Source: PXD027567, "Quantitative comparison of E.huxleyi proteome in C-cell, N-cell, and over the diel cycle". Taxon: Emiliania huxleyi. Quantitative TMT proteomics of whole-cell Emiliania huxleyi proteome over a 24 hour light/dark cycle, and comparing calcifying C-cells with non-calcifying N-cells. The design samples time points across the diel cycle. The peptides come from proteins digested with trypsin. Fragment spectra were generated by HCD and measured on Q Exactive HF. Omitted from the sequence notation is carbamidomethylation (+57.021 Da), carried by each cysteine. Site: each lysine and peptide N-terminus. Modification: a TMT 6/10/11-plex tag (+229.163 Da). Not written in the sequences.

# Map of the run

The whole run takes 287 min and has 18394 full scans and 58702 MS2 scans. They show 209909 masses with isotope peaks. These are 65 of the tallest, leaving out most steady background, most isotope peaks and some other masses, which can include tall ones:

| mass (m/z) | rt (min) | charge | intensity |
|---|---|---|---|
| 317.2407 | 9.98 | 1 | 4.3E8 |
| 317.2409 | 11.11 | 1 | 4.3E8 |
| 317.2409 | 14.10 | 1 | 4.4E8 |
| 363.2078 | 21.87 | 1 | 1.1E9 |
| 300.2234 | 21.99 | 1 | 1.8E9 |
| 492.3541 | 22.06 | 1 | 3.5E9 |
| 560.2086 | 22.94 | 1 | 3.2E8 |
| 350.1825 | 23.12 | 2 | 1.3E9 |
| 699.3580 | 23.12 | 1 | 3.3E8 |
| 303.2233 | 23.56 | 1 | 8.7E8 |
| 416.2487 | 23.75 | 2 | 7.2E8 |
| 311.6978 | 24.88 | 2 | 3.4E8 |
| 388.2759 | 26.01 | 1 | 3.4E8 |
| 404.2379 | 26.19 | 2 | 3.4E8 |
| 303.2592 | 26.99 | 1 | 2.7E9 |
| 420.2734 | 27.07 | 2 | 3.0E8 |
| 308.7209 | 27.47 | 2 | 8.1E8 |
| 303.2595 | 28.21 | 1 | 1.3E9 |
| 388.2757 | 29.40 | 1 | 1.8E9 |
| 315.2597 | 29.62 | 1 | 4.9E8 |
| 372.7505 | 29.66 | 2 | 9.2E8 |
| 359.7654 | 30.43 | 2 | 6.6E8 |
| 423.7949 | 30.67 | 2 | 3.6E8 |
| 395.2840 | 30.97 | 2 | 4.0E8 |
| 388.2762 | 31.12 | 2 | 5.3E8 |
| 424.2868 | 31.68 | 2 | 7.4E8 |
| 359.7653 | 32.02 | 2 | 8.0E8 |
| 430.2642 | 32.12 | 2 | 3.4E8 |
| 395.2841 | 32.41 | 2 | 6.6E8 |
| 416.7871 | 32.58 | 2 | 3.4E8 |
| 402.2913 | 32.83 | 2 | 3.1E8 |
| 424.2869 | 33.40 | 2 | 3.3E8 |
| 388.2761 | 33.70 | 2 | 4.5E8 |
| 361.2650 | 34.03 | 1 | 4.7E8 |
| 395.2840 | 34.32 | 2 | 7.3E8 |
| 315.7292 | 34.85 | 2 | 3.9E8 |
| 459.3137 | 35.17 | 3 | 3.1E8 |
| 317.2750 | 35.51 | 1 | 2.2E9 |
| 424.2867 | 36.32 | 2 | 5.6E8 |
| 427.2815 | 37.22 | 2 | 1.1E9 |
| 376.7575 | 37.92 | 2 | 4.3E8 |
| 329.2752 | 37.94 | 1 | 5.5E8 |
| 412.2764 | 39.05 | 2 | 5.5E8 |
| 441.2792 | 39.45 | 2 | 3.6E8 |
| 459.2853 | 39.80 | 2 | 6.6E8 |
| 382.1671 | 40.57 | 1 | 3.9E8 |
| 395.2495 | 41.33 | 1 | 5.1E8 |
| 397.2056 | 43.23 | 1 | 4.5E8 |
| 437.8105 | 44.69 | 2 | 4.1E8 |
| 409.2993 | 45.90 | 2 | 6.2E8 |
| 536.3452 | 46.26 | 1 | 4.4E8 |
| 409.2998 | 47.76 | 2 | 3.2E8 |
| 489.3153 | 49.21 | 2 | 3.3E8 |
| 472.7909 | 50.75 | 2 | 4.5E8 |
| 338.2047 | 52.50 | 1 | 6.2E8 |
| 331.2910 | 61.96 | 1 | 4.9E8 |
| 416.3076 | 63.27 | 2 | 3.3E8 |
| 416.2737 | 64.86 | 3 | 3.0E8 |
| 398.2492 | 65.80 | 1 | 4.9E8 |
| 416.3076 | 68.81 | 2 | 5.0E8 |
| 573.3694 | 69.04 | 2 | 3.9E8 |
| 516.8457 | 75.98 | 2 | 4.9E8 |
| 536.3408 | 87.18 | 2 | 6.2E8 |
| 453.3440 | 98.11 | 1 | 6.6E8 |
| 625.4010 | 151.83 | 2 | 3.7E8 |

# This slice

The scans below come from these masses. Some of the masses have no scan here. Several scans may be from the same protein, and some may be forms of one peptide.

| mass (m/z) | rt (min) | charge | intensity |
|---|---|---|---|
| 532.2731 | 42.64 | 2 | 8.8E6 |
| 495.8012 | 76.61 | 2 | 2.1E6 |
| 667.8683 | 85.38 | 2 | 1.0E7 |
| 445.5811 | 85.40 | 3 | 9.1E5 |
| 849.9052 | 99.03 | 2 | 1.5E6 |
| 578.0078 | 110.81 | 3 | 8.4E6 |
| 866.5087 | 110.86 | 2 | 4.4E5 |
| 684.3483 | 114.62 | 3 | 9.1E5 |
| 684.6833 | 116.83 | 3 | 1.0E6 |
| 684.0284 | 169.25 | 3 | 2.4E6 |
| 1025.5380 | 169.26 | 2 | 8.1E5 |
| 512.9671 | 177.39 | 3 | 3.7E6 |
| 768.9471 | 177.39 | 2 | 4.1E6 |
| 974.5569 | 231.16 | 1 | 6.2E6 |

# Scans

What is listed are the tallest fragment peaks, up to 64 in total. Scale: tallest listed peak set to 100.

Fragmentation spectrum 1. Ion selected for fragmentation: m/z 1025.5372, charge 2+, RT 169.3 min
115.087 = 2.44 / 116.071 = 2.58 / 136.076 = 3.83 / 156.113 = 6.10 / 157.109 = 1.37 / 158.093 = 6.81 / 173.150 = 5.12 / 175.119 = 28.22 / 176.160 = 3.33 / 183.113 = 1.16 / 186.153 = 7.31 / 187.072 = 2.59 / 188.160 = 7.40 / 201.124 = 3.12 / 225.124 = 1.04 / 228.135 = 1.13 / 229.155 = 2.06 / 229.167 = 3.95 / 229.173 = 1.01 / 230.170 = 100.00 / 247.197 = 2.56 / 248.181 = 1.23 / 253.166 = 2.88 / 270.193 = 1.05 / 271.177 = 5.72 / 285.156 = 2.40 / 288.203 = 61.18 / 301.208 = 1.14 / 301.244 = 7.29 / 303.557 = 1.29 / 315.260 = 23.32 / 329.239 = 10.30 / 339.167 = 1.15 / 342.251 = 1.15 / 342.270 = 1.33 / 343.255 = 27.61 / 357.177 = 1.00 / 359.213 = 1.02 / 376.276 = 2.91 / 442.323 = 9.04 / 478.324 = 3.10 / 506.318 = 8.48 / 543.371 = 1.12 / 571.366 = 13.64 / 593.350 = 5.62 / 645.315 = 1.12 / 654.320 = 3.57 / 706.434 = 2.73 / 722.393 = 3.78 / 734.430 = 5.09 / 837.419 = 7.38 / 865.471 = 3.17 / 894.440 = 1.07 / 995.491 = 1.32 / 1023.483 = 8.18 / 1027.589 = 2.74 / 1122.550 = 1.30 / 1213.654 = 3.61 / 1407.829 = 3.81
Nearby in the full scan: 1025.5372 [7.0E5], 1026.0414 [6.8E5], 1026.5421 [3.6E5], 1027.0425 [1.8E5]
Hits:
* IYSEDGEVNAVQLDIR - very strong
Ions assigned: immonium Y (136.076); y1-H2O (157.109); y1-NH3 (158.093); y1 (175.119); int GE (187.072); int VQ (228.135); whole tag (230.170); y2-H2O (270.193); y2-NH3 (271.177); int VNA (285.156); y2 (288.203); a1 (315.260); b1 (343.255); int QLD (357.177); a2 (478.324); b2 (506.318); b3 (593.350); b4 (722.393); b5 (837.419); b6 (894.440); a7 (995.491); b7 (1023.483); y9 (1027.589); b8 (1122.550); y11 (1213.654)

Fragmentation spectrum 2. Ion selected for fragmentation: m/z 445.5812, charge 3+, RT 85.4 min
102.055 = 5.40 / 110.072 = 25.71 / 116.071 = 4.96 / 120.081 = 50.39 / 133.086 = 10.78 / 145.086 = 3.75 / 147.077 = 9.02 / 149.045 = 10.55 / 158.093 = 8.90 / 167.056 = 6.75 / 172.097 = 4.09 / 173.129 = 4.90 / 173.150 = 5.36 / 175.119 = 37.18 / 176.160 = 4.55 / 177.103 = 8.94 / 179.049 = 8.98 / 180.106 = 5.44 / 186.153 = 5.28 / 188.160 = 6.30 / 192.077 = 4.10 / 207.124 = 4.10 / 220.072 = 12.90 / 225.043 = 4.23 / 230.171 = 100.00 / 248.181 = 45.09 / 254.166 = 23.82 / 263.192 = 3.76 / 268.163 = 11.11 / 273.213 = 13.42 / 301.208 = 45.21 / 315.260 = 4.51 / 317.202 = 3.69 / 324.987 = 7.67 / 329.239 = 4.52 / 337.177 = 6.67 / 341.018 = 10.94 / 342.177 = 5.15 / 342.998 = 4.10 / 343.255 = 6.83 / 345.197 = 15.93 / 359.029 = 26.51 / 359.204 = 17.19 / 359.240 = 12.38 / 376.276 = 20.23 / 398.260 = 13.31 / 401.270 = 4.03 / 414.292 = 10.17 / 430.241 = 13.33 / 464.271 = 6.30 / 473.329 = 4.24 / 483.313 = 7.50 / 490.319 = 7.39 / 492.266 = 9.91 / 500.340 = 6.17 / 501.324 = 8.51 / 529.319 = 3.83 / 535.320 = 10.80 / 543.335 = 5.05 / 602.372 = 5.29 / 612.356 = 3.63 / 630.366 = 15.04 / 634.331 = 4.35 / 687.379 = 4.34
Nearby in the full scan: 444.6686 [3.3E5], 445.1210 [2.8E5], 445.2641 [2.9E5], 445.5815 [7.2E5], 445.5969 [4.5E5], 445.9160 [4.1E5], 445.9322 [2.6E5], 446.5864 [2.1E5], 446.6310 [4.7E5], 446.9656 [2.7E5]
Hits:
* ALSEAGFAPSR - very strong
Ions assigned: immonium E (102.055); immonium F (120.081); y1-NH3 (158.093); y1 (175.119); y3++ (180.106); whole tag (230.171); a1 (273.213); b1 (301.208); y3-NH3 (342.177); y3 (359.204); b2 (414.292); y4 (430.241); a3 (473.329); b3-H2O (483.313); b3 (501.324); a4 (602.372); b4-H2O (612.356); b4 (630.366); y6 (634.331)

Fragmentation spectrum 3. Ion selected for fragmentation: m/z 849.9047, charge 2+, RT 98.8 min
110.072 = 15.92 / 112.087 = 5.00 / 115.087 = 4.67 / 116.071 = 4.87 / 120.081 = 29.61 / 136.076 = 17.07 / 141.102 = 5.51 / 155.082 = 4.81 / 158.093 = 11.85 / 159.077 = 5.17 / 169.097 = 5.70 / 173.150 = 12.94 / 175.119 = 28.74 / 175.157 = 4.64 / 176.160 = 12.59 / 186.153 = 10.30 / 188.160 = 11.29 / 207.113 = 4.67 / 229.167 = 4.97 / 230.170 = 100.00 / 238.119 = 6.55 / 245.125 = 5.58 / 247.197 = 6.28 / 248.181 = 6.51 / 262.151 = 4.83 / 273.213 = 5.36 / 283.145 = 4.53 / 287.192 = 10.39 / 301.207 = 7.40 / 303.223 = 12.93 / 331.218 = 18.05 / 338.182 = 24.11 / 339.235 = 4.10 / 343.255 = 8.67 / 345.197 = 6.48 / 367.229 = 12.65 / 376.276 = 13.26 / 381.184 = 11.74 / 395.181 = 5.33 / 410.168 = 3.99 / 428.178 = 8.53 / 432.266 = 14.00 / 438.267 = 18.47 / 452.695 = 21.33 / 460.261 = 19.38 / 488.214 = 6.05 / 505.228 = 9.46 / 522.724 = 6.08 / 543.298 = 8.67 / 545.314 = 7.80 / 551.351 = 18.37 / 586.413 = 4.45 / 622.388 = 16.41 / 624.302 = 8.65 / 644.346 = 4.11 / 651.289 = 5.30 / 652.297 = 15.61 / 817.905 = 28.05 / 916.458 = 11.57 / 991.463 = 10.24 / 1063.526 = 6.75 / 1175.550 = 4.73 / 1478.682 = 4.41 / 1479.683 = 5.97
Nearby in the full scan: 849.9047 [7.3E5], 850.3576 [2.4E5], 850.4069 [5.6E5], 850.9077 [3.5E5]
Hits:
* TEM(+15.99)TGTNFYFSR - strong
Ions assigned: immonium R-NH3 (112.087); immonium F (120.081); immonium Y (136.076); y1-NH3 (158.093); y1 (175.119); whole tag (230.170); y2-NH3 (245.125); y2 (262.151); a1 (303.223); b1 (331.218); a2 (432.266); b2 (460.261); b3-CH4SO (543.298); b4-CH4SO (644.346); precursor-CH4SO++ (817.905); b7-CH4SO (916.458); y8 (991.463); b8-CH4SO (1063.526); y10-CH4SO (1175.550)

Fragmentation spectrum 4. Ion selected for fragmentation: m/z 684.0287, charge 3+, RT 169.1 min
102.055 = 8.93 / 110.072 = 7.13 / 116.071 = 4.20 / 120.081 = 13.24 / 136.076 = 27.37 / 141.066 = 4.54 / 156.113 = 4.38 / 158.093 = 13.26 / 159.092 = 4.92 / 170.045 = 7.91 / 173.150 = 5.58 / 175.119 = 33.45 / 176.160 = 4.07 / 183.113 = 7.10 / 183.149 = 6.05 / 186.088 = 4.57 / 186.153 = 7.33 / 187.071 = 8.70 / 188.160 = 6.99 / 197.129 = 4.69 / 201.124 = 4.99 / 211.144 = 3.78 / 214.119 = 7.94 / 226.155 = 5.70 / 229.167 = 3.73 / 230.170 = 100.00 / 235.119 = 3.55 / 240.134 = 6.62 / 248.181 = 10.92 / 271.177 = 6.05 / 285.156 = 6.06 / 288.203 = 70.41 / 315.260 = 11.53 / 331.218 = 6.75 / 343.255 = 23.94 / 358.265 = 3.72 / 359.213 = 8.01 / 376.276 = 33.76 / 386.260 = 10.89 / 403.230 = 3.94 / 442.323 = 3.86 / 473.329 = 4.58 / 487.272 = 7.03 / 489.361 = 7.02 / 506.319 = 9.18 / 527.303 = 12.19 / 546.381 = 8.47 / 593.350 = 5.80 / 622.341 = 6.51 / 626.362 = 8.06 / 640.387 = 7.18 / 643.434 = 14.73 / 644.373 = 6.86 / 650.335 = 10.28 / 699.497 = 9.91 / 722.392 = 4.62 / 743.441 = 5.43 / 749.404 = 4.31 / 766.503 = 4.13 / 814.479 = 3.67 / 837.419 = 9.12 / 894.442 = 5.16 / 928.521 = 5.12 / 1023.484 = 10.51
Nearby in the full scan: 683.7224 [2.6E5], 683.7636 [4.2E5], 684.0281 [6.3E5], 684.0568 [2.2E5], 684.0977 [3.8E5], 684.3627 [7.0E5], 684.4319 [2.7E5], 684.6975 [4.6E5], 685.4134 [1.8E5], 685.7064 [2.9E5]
Same neutral mass as scan 1, in a different charge state and at about the same time. Shared peaks include scan 1's b2, b3, b4, b5, b6, b7, y1 and y2.
Hits:
* IYSEDGEVNAVQLDIR - very strong
Ions assigned: immonium E (102.055); immonium Y (136.076); y1-NH3 (158.093); y1 (175.119); whole tag (230.170); y2-NH3 (271.177); int VNA (285.156); y2 (288.203); a1 (315.260); b1 (343.255); y3 (403.230); b2 (506.319); b3 (593.350); y5-H2O (626.362); y5 (644.373); b4 (722.392); y6 (743.441); y7 (814.479); b5 (837.419); b6 (894.442); y8 (928.521); b7 (1023.484)

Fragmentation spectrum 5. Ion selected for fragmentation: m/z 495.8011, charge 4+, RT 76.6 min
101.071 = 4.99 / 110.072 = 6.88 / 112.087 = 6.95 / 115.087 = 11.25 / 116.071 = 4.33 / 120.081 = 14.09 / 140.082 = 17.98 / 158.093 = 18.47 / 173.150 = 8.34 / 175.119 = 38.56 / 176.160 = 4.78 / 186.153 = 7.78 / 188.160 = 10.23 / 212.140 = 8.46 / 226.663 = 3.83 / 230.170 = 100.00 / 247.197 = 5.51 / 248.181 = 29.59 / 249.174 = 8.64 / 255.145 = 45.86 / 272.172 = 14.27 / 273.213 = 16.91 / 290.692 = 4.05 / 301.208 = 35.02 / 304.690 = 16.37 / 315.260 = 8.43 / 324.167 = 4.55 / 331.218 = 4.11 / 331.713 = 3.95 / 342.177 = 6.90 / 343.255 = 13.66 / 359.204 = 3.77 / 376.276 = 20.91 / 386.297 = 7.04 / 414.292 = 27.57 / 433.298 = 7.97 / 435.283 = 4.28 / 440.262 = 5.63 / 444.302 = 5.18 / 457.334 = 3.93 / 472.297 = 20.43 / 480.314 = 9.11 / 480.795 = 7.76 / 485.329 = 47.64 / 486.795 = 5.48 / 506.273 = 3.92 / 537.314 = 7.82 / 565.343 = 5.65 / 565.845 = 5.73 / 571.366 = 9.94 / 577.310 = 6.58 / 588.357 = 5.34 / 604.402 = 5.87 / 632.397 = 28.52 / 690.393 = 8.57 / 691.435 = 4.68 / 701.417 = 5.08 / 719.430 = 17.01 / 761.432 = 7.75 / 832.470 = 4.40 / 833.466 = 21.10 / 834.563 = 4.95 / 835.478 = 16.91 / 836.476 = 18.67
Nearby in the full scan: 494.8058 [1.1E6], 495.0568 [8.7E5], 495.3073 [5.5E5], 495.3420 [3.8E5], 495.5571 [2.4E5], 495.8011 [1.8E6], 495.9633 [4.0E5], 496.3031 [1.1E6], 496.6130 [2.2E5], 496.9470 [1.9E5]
Hits: none found

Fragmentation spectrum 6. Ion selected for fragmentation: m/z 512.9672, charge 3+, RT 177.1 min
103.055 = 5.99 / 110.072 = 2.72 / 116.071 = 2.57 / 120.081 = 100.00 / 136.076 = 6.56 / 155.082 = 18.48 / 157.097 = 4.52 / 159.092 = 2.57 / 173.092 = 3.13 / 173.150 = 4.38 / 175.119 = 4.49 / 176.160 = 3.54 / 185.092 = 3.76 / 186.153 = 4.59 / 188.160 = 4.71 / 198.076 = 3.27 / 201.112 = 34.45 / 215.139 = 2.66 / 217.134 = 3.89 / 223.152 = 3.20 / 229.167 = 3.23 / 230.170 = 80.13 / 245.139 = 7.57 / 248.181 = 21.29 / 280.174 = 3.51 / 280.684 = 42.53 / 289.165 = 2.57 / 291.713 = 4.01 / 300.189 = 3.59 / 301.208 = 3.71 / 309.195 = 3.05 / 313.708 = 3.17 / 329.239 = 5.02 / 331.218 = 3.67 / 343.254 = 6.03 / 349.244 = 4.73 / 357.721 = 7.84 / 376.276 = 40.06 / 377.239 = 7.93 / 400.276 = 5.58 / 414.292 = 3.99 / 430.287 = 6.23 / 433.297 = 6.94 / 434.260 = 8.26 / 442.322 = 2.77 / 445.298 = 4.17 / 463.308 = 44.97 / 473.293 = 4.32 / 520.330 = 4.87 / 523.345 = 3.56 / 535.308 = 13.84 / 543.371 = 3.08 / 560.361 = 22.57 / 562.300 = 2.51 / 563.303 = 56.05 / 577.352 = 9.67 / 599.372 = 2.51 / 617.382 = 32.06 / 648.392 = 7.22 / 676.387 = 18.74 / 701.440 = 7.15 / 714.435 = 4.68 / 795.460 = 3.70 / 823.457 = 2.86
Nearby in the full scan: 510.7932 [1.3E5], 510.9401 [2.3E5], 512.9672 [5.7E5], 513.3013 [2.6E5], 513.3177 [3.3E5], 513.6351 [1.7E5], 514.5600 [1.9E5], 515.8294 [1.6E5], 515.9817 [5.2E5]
Hits:
* FGELFPGPSK - very strong
Ions assigned: immonium F (120.081); int PG (155.082); int PS-CO (157.097); int PS (185.092); y2-H2O++ (223.152); whole tag (230.170); y3++ (280.684); y4-H2O++ (300.189); y4++ (309.195); a1 (349.244); y5++ (357.721); y1 (376.276); b1 (377.239); b2 (434.260); y2-H2O (445.298); y2 (463.308); a3 (535.308); y3 (560.361); b3 (563.303); y4-H2O (599.372); y4 (617.382); a4 (648.392); b4 (676.387); y5 (714.435); a5 (795.460); b5 (823.457)

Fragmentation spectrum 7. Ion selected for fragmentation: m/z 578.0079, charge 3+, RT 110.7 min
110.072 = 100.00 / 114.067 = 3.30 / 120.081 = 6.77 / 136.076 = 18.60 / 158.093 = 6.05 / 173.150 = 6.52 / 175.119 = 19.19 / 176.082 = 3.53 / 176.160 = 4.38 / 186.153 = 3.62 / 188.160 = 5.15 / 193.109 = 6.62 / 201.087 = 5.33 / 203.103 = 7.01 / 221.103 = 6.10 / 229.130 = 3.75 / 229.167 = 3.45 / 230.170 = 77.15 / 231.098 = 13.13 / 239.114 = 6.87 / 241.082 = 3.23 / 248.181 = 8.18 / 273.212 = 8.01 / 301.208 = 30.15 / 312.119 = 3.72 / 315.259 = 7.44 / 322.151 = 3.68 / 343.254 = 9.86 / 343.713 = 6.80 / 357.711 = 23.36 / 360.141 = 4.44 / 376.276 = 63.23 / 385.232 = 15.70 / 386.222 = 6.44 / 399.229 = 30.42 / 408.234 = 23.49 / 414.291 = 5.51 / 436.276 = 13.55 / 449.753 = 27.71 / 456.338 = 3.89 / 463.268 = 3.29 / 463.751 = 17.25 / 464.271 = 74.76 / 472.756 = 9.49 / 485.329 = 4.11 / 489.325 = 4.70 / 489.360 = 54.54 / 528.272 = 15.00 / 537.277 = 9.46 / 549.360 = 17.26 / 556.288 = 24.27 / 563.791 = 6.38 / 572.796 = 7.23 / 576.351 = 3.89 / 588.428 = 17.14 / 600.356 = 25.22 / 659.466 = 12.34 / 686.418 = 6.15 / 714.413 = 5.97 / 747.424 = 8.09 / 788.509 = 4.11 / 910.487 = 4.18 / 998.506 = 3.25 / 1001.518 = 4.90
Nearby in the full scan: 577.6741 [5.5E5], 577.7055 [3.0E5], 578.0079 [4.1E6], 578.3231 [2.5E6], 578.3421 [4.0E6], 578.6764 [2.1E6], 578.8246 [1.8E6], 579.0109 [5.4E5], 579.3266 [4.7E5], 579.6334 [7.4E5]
Hits:
* AYLHTEEAVLK - very strong
Ions assigned: immonium H (110.072); immonium Y (136.076); int EA (201.087); int TE-CO (203.103); int HT-H2O (221.103); whole tag (230.170); int TE (231.098); int HT (239.114); a1 (273.212); b1 (301.208); b4++ (357.711); int TEE (360.141); y1 (376.276); b5-H2O++ (399.229); b5++ (408.234); a2 (436.276); b6-H2O++ (463.751); b2 (464.271); b6++ (472.756); y2 (489.360); b7-H2O++ (528.272); b7++ (537.277); a3 (549.360); b8-H2O++ (563.791); b8++ (572.796); y3 (588.428); y4 (659.466); a4 (686.418); b4 (714.413); y5 (788.509)

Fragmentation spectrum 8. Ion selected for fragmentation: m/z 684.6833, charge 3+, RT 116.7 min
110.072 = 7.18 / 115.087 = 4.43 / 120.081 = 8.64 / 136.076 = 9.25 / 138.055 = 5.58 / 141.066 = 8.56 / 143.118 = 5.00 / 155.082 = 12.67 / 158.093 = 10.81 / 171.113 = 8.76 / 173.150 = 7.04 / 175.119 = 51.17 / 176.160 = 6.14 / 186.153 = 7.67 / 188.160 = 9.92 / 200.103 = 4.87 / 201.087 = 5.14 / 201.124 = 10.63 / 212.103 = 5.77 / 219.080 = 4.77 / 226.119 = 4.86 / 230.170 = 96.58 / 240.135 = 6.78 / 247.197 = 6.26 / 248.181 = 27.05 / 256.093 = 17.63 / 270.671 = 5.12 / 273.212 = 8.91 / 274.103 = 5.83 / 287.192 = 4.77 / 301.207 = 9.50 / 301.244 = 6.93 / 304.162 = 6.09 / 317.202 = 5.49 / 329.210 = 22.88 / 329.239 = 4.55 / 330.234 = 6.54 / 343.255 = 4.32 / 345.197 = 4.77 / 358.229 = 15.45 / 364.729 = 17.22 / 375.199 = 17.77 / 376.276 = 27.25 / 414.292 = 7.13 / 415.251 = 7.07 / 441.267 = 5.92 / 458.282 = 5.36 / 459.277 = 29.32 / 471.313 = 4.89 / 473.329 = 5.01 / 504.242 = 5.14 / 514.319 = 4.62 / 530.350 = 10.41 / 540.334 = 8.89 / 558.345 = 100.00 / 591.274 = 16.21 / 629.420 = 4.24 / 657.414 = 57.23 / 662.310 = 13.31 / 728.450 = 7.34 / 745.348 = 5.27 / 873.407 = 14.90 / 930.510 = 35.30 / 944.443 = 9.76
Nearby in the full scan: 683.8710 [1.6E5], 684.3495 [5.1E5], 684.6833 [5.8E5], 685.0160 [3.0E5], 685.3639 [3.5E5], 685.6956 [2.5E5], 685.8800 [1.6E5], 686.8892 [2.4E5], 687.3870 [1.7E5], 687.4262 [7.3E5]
Hits:
* GATVVASDIAGAM(+15.99)ASEAER picked at isotope +1 - very strong
Ions assigned: int VA-CO (143.118); y1-NH3 (158.093); int VA (171.113); y1 (175.119); int AGA (200.103); int EA (201.087); int TV (201.124); int AM(+15.99) (219.080); whole tag (230.170); int ASD-H2O (256.093); int ASD (274.103); b1 (287.192); y2 (304.162); a2 (330.234); b2 (358.229); y3 (375.199); b3-H2O (441.267); b3 (459.277); y4 (504.242); a4 (530.350); b4-H2O (540.334); b4 (558.345); y5 (591.274); a5 (629.420); b5 (657.414); y6 (662.310); b6 (728.450); y7-CH4SO (745.348); y9-CH4SO (873.407); b8 (930.510); y10-CH4SO (944.443)

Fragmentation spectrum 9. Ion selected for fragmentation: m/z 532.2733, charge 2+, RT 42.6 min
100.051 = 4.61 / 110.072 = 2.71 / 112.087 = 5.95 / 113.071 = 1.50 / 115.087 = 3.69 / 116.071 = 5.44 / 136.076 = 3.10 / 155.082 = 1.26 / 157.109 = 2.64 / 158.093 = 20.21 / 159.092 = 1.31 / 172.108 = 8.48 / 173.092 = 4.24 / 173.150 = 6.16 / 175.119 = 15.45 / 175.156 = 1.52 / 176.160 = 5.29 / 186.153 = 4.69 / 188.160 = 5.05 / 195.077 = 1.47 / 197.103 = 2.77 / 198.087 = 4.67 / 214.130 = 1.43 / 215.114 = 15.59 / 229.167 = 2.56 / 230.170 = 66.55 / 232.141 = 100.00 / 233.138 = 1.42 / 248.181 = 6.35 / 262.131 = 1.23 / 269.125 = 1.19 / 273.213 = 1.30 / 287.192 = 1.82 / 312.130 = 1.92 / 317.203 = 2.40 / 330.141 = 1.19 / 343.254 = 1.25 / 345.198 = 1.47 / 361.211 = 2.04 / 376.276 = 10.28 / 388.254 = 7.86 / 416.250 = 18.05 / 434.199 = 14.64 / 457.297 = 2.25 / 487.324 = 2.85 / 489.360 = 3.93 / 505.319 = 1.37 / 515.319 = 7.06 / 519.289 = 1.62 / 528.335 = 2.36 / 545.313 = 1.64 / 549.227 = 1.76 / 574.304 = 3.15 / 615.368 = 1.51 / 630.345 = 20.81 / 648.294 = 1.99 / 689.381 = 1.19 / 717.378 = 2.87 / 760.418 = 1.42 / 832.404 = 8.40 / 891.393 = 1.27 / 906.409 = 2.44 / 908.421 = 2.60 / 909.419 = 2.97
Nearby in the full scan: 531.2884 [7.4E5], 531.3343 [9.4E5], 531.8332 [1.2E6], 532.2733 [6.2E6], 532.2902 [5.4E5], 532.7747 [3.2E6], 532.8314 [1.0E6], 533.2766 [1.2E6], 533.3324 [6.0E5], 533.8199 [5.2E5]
Hits:
* WVDSDGR - very strong
Ions assigned: immonium R-NH3 (112.087); y1-H2O (157.109); y1-NH3 (158.093); immonium W (159.092); y1 (175.119); y2-H2O (214.130); y2-NH3 (215.114); whole tag (230.170); y2 (232.141); y3-NH3 (330.141); a1 (388.254); b1 (416.250); y4 (434.199); a2 (487.324); b2 (515.319); y5 (549.227); b3 (630.345); y6 (648.294); a4 (689.381); b4 (717.378); b5 (832.404)

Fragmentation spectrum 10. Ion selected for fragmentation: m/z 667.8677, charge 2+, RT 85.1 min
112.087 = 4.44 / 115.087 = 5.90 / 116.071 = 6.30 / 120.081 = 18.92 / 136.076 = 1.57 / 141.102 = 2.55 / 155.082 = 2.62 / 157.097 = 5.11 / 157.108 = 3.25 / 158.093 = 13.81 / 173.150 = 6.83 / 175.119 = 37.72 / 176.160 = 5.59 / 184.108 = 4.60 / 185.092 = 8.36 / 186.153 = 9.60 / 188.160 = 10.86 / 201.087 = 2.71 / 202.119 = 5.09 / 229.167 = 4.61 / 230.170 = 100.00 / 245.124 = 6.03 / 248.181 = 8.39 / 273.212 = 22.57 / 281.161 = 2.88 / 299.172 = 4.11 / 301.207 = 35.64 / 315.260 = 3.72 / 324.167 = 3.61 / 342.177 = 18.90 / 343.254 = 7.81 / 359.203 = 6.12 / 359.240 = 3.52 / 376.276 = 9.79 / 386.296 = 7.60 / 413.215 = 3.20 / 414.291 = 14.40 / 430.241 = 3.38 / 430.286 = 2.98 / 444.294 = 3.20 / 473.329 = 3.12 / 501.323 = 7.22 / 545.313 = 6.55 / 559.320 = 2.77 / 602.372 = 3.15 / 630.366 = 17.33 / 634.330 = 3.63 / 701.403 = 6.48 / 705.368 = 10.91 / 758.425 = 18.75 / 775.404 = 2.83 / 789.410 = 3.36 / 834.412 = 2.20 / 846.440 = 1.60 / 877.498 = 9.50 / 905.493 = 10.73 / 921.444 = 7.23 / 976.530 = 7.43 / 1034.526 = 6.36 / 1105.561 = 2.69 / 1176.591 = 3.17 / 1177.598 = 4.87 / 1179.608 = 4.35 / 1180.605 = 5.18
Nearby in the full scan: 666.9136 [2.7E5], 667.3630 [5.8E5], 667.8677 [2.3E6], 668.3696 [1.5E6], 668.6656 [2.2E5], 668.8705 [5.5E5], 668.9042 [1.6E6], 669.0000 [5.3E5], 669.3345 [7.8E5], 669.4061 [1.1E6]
The same neutral mass as scan 2, at another charge and at about the same time. Shared peaks include scan 2's b1, b2, b3, b4, y1, y3, y4 and y6.
Hits:
* ALSEAGFAPSR - very strong
Ions assigned: immonium R-NH3 (112.087); immonium F (120.081); int PS-CO (157.097); y1-H2O (157.108); y1-NH3 (158.093); y1 (175.119); int PS (185.092); int EA (201.087); whole tag (230.170); y2-NH3 (245.124); a1 (273.212); b1 (301.207); y3-NH3 (342.177); y3 (359.203); a2 (386.296); y4-NH3 (413.215); b2 (414.291); y4 (430.241); a3 (473.329); b3 (501.323); a4 (602.372); b4 (630.366); y6 (634.330); b5 (701.403); y7 (705.368); b6 (758.425); y8 (834.412); a7 (877.498); b7 (905.493); y9 (921.444); b8 (976.530); y10 (1034.526)

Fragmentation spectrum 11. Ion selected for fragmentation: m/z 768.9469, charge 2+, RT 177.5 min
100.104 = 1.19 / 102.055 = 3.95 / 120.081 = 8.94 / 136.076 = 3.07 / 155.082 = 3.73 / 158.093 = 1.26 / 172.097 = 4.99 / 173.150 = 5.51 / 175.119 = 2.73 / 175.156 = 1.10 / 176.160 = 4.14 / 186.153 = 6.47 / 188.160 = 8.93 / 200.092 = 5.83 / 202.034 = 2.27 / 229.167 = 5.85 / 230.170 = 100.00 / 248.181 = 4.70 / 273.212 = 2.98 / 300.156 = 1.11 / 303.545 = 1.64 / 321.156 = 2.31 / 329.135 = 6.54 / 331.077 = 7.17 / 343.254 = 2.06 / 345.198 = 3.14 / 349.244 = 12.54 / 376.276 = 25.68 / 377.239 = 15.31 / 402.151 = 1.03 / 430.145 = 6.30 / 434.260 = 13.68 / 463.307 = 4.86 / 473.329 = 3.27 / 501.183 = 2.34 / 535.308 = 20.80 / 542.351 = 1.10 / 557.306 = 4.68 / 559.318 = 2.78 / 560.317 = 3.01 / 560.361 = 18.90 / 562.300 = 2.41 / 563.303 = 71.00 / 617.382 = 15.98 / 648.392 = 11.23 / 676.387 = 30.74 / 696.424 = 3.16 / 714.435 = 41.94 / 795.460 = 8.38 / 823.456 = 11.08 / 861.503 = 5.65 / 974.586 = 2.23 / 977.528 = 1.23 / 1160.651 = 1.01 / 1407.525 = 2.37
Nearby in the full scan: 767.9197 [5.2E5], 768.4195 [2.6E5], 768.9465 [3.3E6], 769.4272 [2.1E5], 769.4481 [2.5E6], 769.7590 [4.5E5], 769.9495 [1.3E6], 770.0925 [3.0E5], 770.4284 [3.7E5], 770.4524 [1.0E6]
Same neutral mass as scan 6, in a different charge state and at about the same time. Shared peaks include scan 6's b3, b4, b5, y1, y2, y3, y4 and y5.
Hits:
* FGELFPGPSK - very strong
Ions assigned: immonium E (102.055); immonium F (120.081); int PG (155.082); whole tag (230.170); int GEL (300.156); a1 (349.244); y1 (376.276); b1 (377.239); b2 (434.260); y2 (463.307); a3 (535.308); y3-H2O (542.351); y3 (560.361); b3 (563.303); y4 (617.382); a4 (648.392); b4 (676.387); y5-H2O (696.424); y5 (714.435); a5 (795.460); b5 (823.456); y6 (861.503); y7 (974.586); b7 (977.528); y9 (1160.651)

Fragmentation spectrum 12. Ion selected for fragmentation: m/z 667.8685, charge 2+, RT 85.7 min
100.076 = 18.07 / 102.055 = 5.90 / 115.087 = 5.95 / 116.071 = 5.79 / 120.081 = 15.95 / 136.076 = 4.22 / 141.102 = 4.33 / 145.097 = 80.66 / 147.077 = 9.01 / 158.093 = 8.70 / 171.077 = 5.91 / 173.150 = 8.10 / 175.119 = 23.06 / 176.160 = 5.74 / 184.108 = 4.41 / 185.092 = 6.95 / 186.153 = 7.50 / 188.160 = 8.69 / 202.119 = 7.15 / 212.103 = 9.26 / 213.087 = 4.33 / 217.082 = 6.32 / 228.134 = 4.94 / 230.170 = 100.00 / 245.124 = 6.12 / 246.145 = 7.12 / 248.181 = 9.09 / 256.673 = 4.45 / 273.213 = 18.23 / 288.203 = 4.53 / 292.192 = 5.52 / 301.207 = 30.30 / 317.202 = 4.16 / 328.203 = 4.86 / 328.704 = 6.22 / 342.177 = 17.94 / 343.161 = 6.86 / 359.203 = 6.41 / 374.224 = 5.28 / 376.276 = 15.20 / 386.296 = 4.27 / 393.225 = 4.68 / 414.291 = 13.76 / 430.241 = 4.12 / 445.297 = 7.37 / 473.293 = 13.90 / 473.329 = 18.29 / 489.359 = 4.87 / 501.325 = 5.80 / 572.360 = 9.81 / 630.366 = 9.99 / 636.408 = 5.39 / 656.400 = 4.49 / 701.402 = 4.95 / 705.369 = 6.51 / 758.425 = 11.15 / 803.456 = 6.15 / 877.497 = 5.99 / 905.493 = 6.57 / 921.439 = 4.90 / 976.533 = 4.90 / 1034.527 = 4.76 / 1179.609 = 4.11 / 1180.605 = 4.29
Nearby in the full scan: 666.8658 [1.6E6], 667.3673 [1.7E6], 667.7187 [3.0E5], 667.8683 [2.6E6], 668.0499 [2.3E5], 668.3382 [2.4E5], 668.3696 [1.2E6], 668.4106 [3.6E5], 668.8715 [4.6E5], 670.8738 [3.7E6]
Same neutral mass as scan 2, at another charge and at about the same time. The peaks in common include that scan's b1, b2, b3, b4, y1, y3 and y4.
Hits:
* ALSEAGFAPSR - very strong
Ions assigned: immonium E (102.055); immonium F (120.081); y1-NH3 (158.093); y1 (175.119); whole tag (230.170); y2-NH3 (245.124); a1 (273.213); b1 (301.207); y3-NH3 (342.177); y3 (359.203); a2 (386.296); b2 (414.291); y4 (430.241); a3 (473.329); b3 (501.325); b4 (630.366); b5 (701.402); y7 (705.369); b6 (758.425); a7 (877.497); b7 (905.493); y9 (921.439); b8 (976.533); y10 (1034.527)

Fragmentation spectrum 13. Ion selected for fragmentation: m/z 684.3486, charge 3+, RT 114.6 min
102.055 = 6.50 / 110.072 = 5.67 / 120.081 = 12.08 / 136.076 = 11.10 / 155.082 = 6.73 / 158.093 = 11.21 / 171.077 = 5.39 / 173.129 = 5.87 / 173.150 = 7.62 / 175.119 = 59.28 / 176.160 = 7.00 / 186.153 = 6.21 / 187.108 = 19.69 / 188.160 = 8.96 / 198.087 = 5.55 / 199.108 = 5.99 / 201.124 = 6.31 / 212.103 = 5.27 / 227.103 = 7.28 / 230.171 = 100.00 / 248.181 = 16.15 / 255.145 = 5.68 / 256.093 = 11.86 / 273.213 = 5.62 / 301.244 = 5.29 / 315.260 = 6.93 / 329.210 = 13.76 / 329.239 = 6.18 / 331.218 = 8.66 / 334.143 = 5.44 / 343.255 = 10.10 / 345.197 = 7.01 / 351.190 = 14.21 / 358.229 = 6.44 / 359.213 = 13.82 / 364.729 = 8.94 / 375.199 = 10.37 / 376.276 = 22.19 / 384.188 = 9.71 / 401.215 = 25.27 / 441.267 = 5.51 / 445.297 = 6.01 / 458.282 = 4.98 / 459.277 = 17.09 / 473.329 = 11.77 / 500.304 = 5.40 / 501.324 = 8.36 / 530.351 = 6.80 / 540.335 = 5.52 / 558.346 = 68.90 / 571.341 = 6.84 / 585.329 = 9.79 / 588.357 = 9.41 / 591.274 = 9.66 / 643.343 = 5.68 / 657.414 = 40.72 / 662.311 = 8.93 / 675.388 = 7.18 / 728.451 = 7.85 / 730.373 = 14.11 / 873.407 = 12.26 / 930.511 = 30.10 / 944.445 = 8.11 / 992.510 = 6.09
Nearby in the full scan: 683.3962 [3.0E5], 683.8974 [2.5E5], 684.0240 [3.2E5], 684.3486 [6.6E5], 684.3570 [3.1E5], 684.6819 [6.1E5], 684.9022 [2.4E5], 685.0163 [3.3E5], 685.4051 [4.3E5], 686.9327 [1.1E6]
Hits:
* GATVVASDIAGAM(+15.99)ASEAER - very strong
Ions assigned: immonium E (102.055); y1-NH3 (158.093); y1 (175.119); whole tag (230.171); b2 (358.229); y3 (375.199); b3-H2O (441.267); b3 (459.277); a4 (530.351); b4-H2O (540.335); b4 (558.346); y5 (591.274); b5 (657.414); y6 (662.311); b6 (728.451); y9-CH4SO (873.407); b8 (930.511); y10-CH4SO (944.445)

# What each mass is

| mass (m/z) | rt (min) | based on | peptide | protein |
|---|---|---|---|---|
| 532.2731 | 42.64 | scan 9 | WVDSDGR | MPMT1 |
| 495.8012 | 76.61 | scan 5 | unassigned | - |
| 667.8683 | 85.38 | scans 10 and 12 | ALSEAGFAPSR | MPMT1 |
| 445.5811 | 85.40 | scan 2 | ALSEAGFAPSR | MPMT1 |
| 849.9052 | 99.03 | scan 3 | TEM(+15.99)TGTNFYFSR | MPMT1 |
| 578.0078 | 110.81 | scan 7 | AYLHTEEAVLK | MPMT1 |
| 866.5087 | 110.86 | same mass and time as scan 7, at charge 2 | AYLHTEEAVLK | MPMT1 |
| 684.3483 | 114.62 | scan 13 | GATVVASDIAGAM(+15.99)ASEAER | MPMT1 |
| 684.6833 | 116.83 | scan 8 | GATVVASDIAGAM(+15.99)ASEAER picked at isotope +1 | MPMT1 |
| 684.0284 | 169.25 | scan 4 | IYSEDGEVNAVQLDIR | MPMT1 |
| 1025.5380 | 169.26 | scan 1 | IYSEDGEVNAVQLDIR | MPMT1 |
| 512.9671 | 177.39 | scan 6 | FGELFPGPSK | MPMT1 |
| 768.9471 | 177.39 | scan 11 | FGELFPGPSK | MPMT1 |
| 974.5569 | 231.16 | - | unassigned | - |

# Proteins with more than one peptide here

- Scans 1, 2, 3, 4, 6, 7, 8, 9, 10, 11, 12 and 13: 7 peptides of Protoporphyrin IX methyltransferase (MPMT1, R1BRI2). These scans cover residues 57-72, 85-91, 117-135, 209-218 and 222-255 of its 262 residues.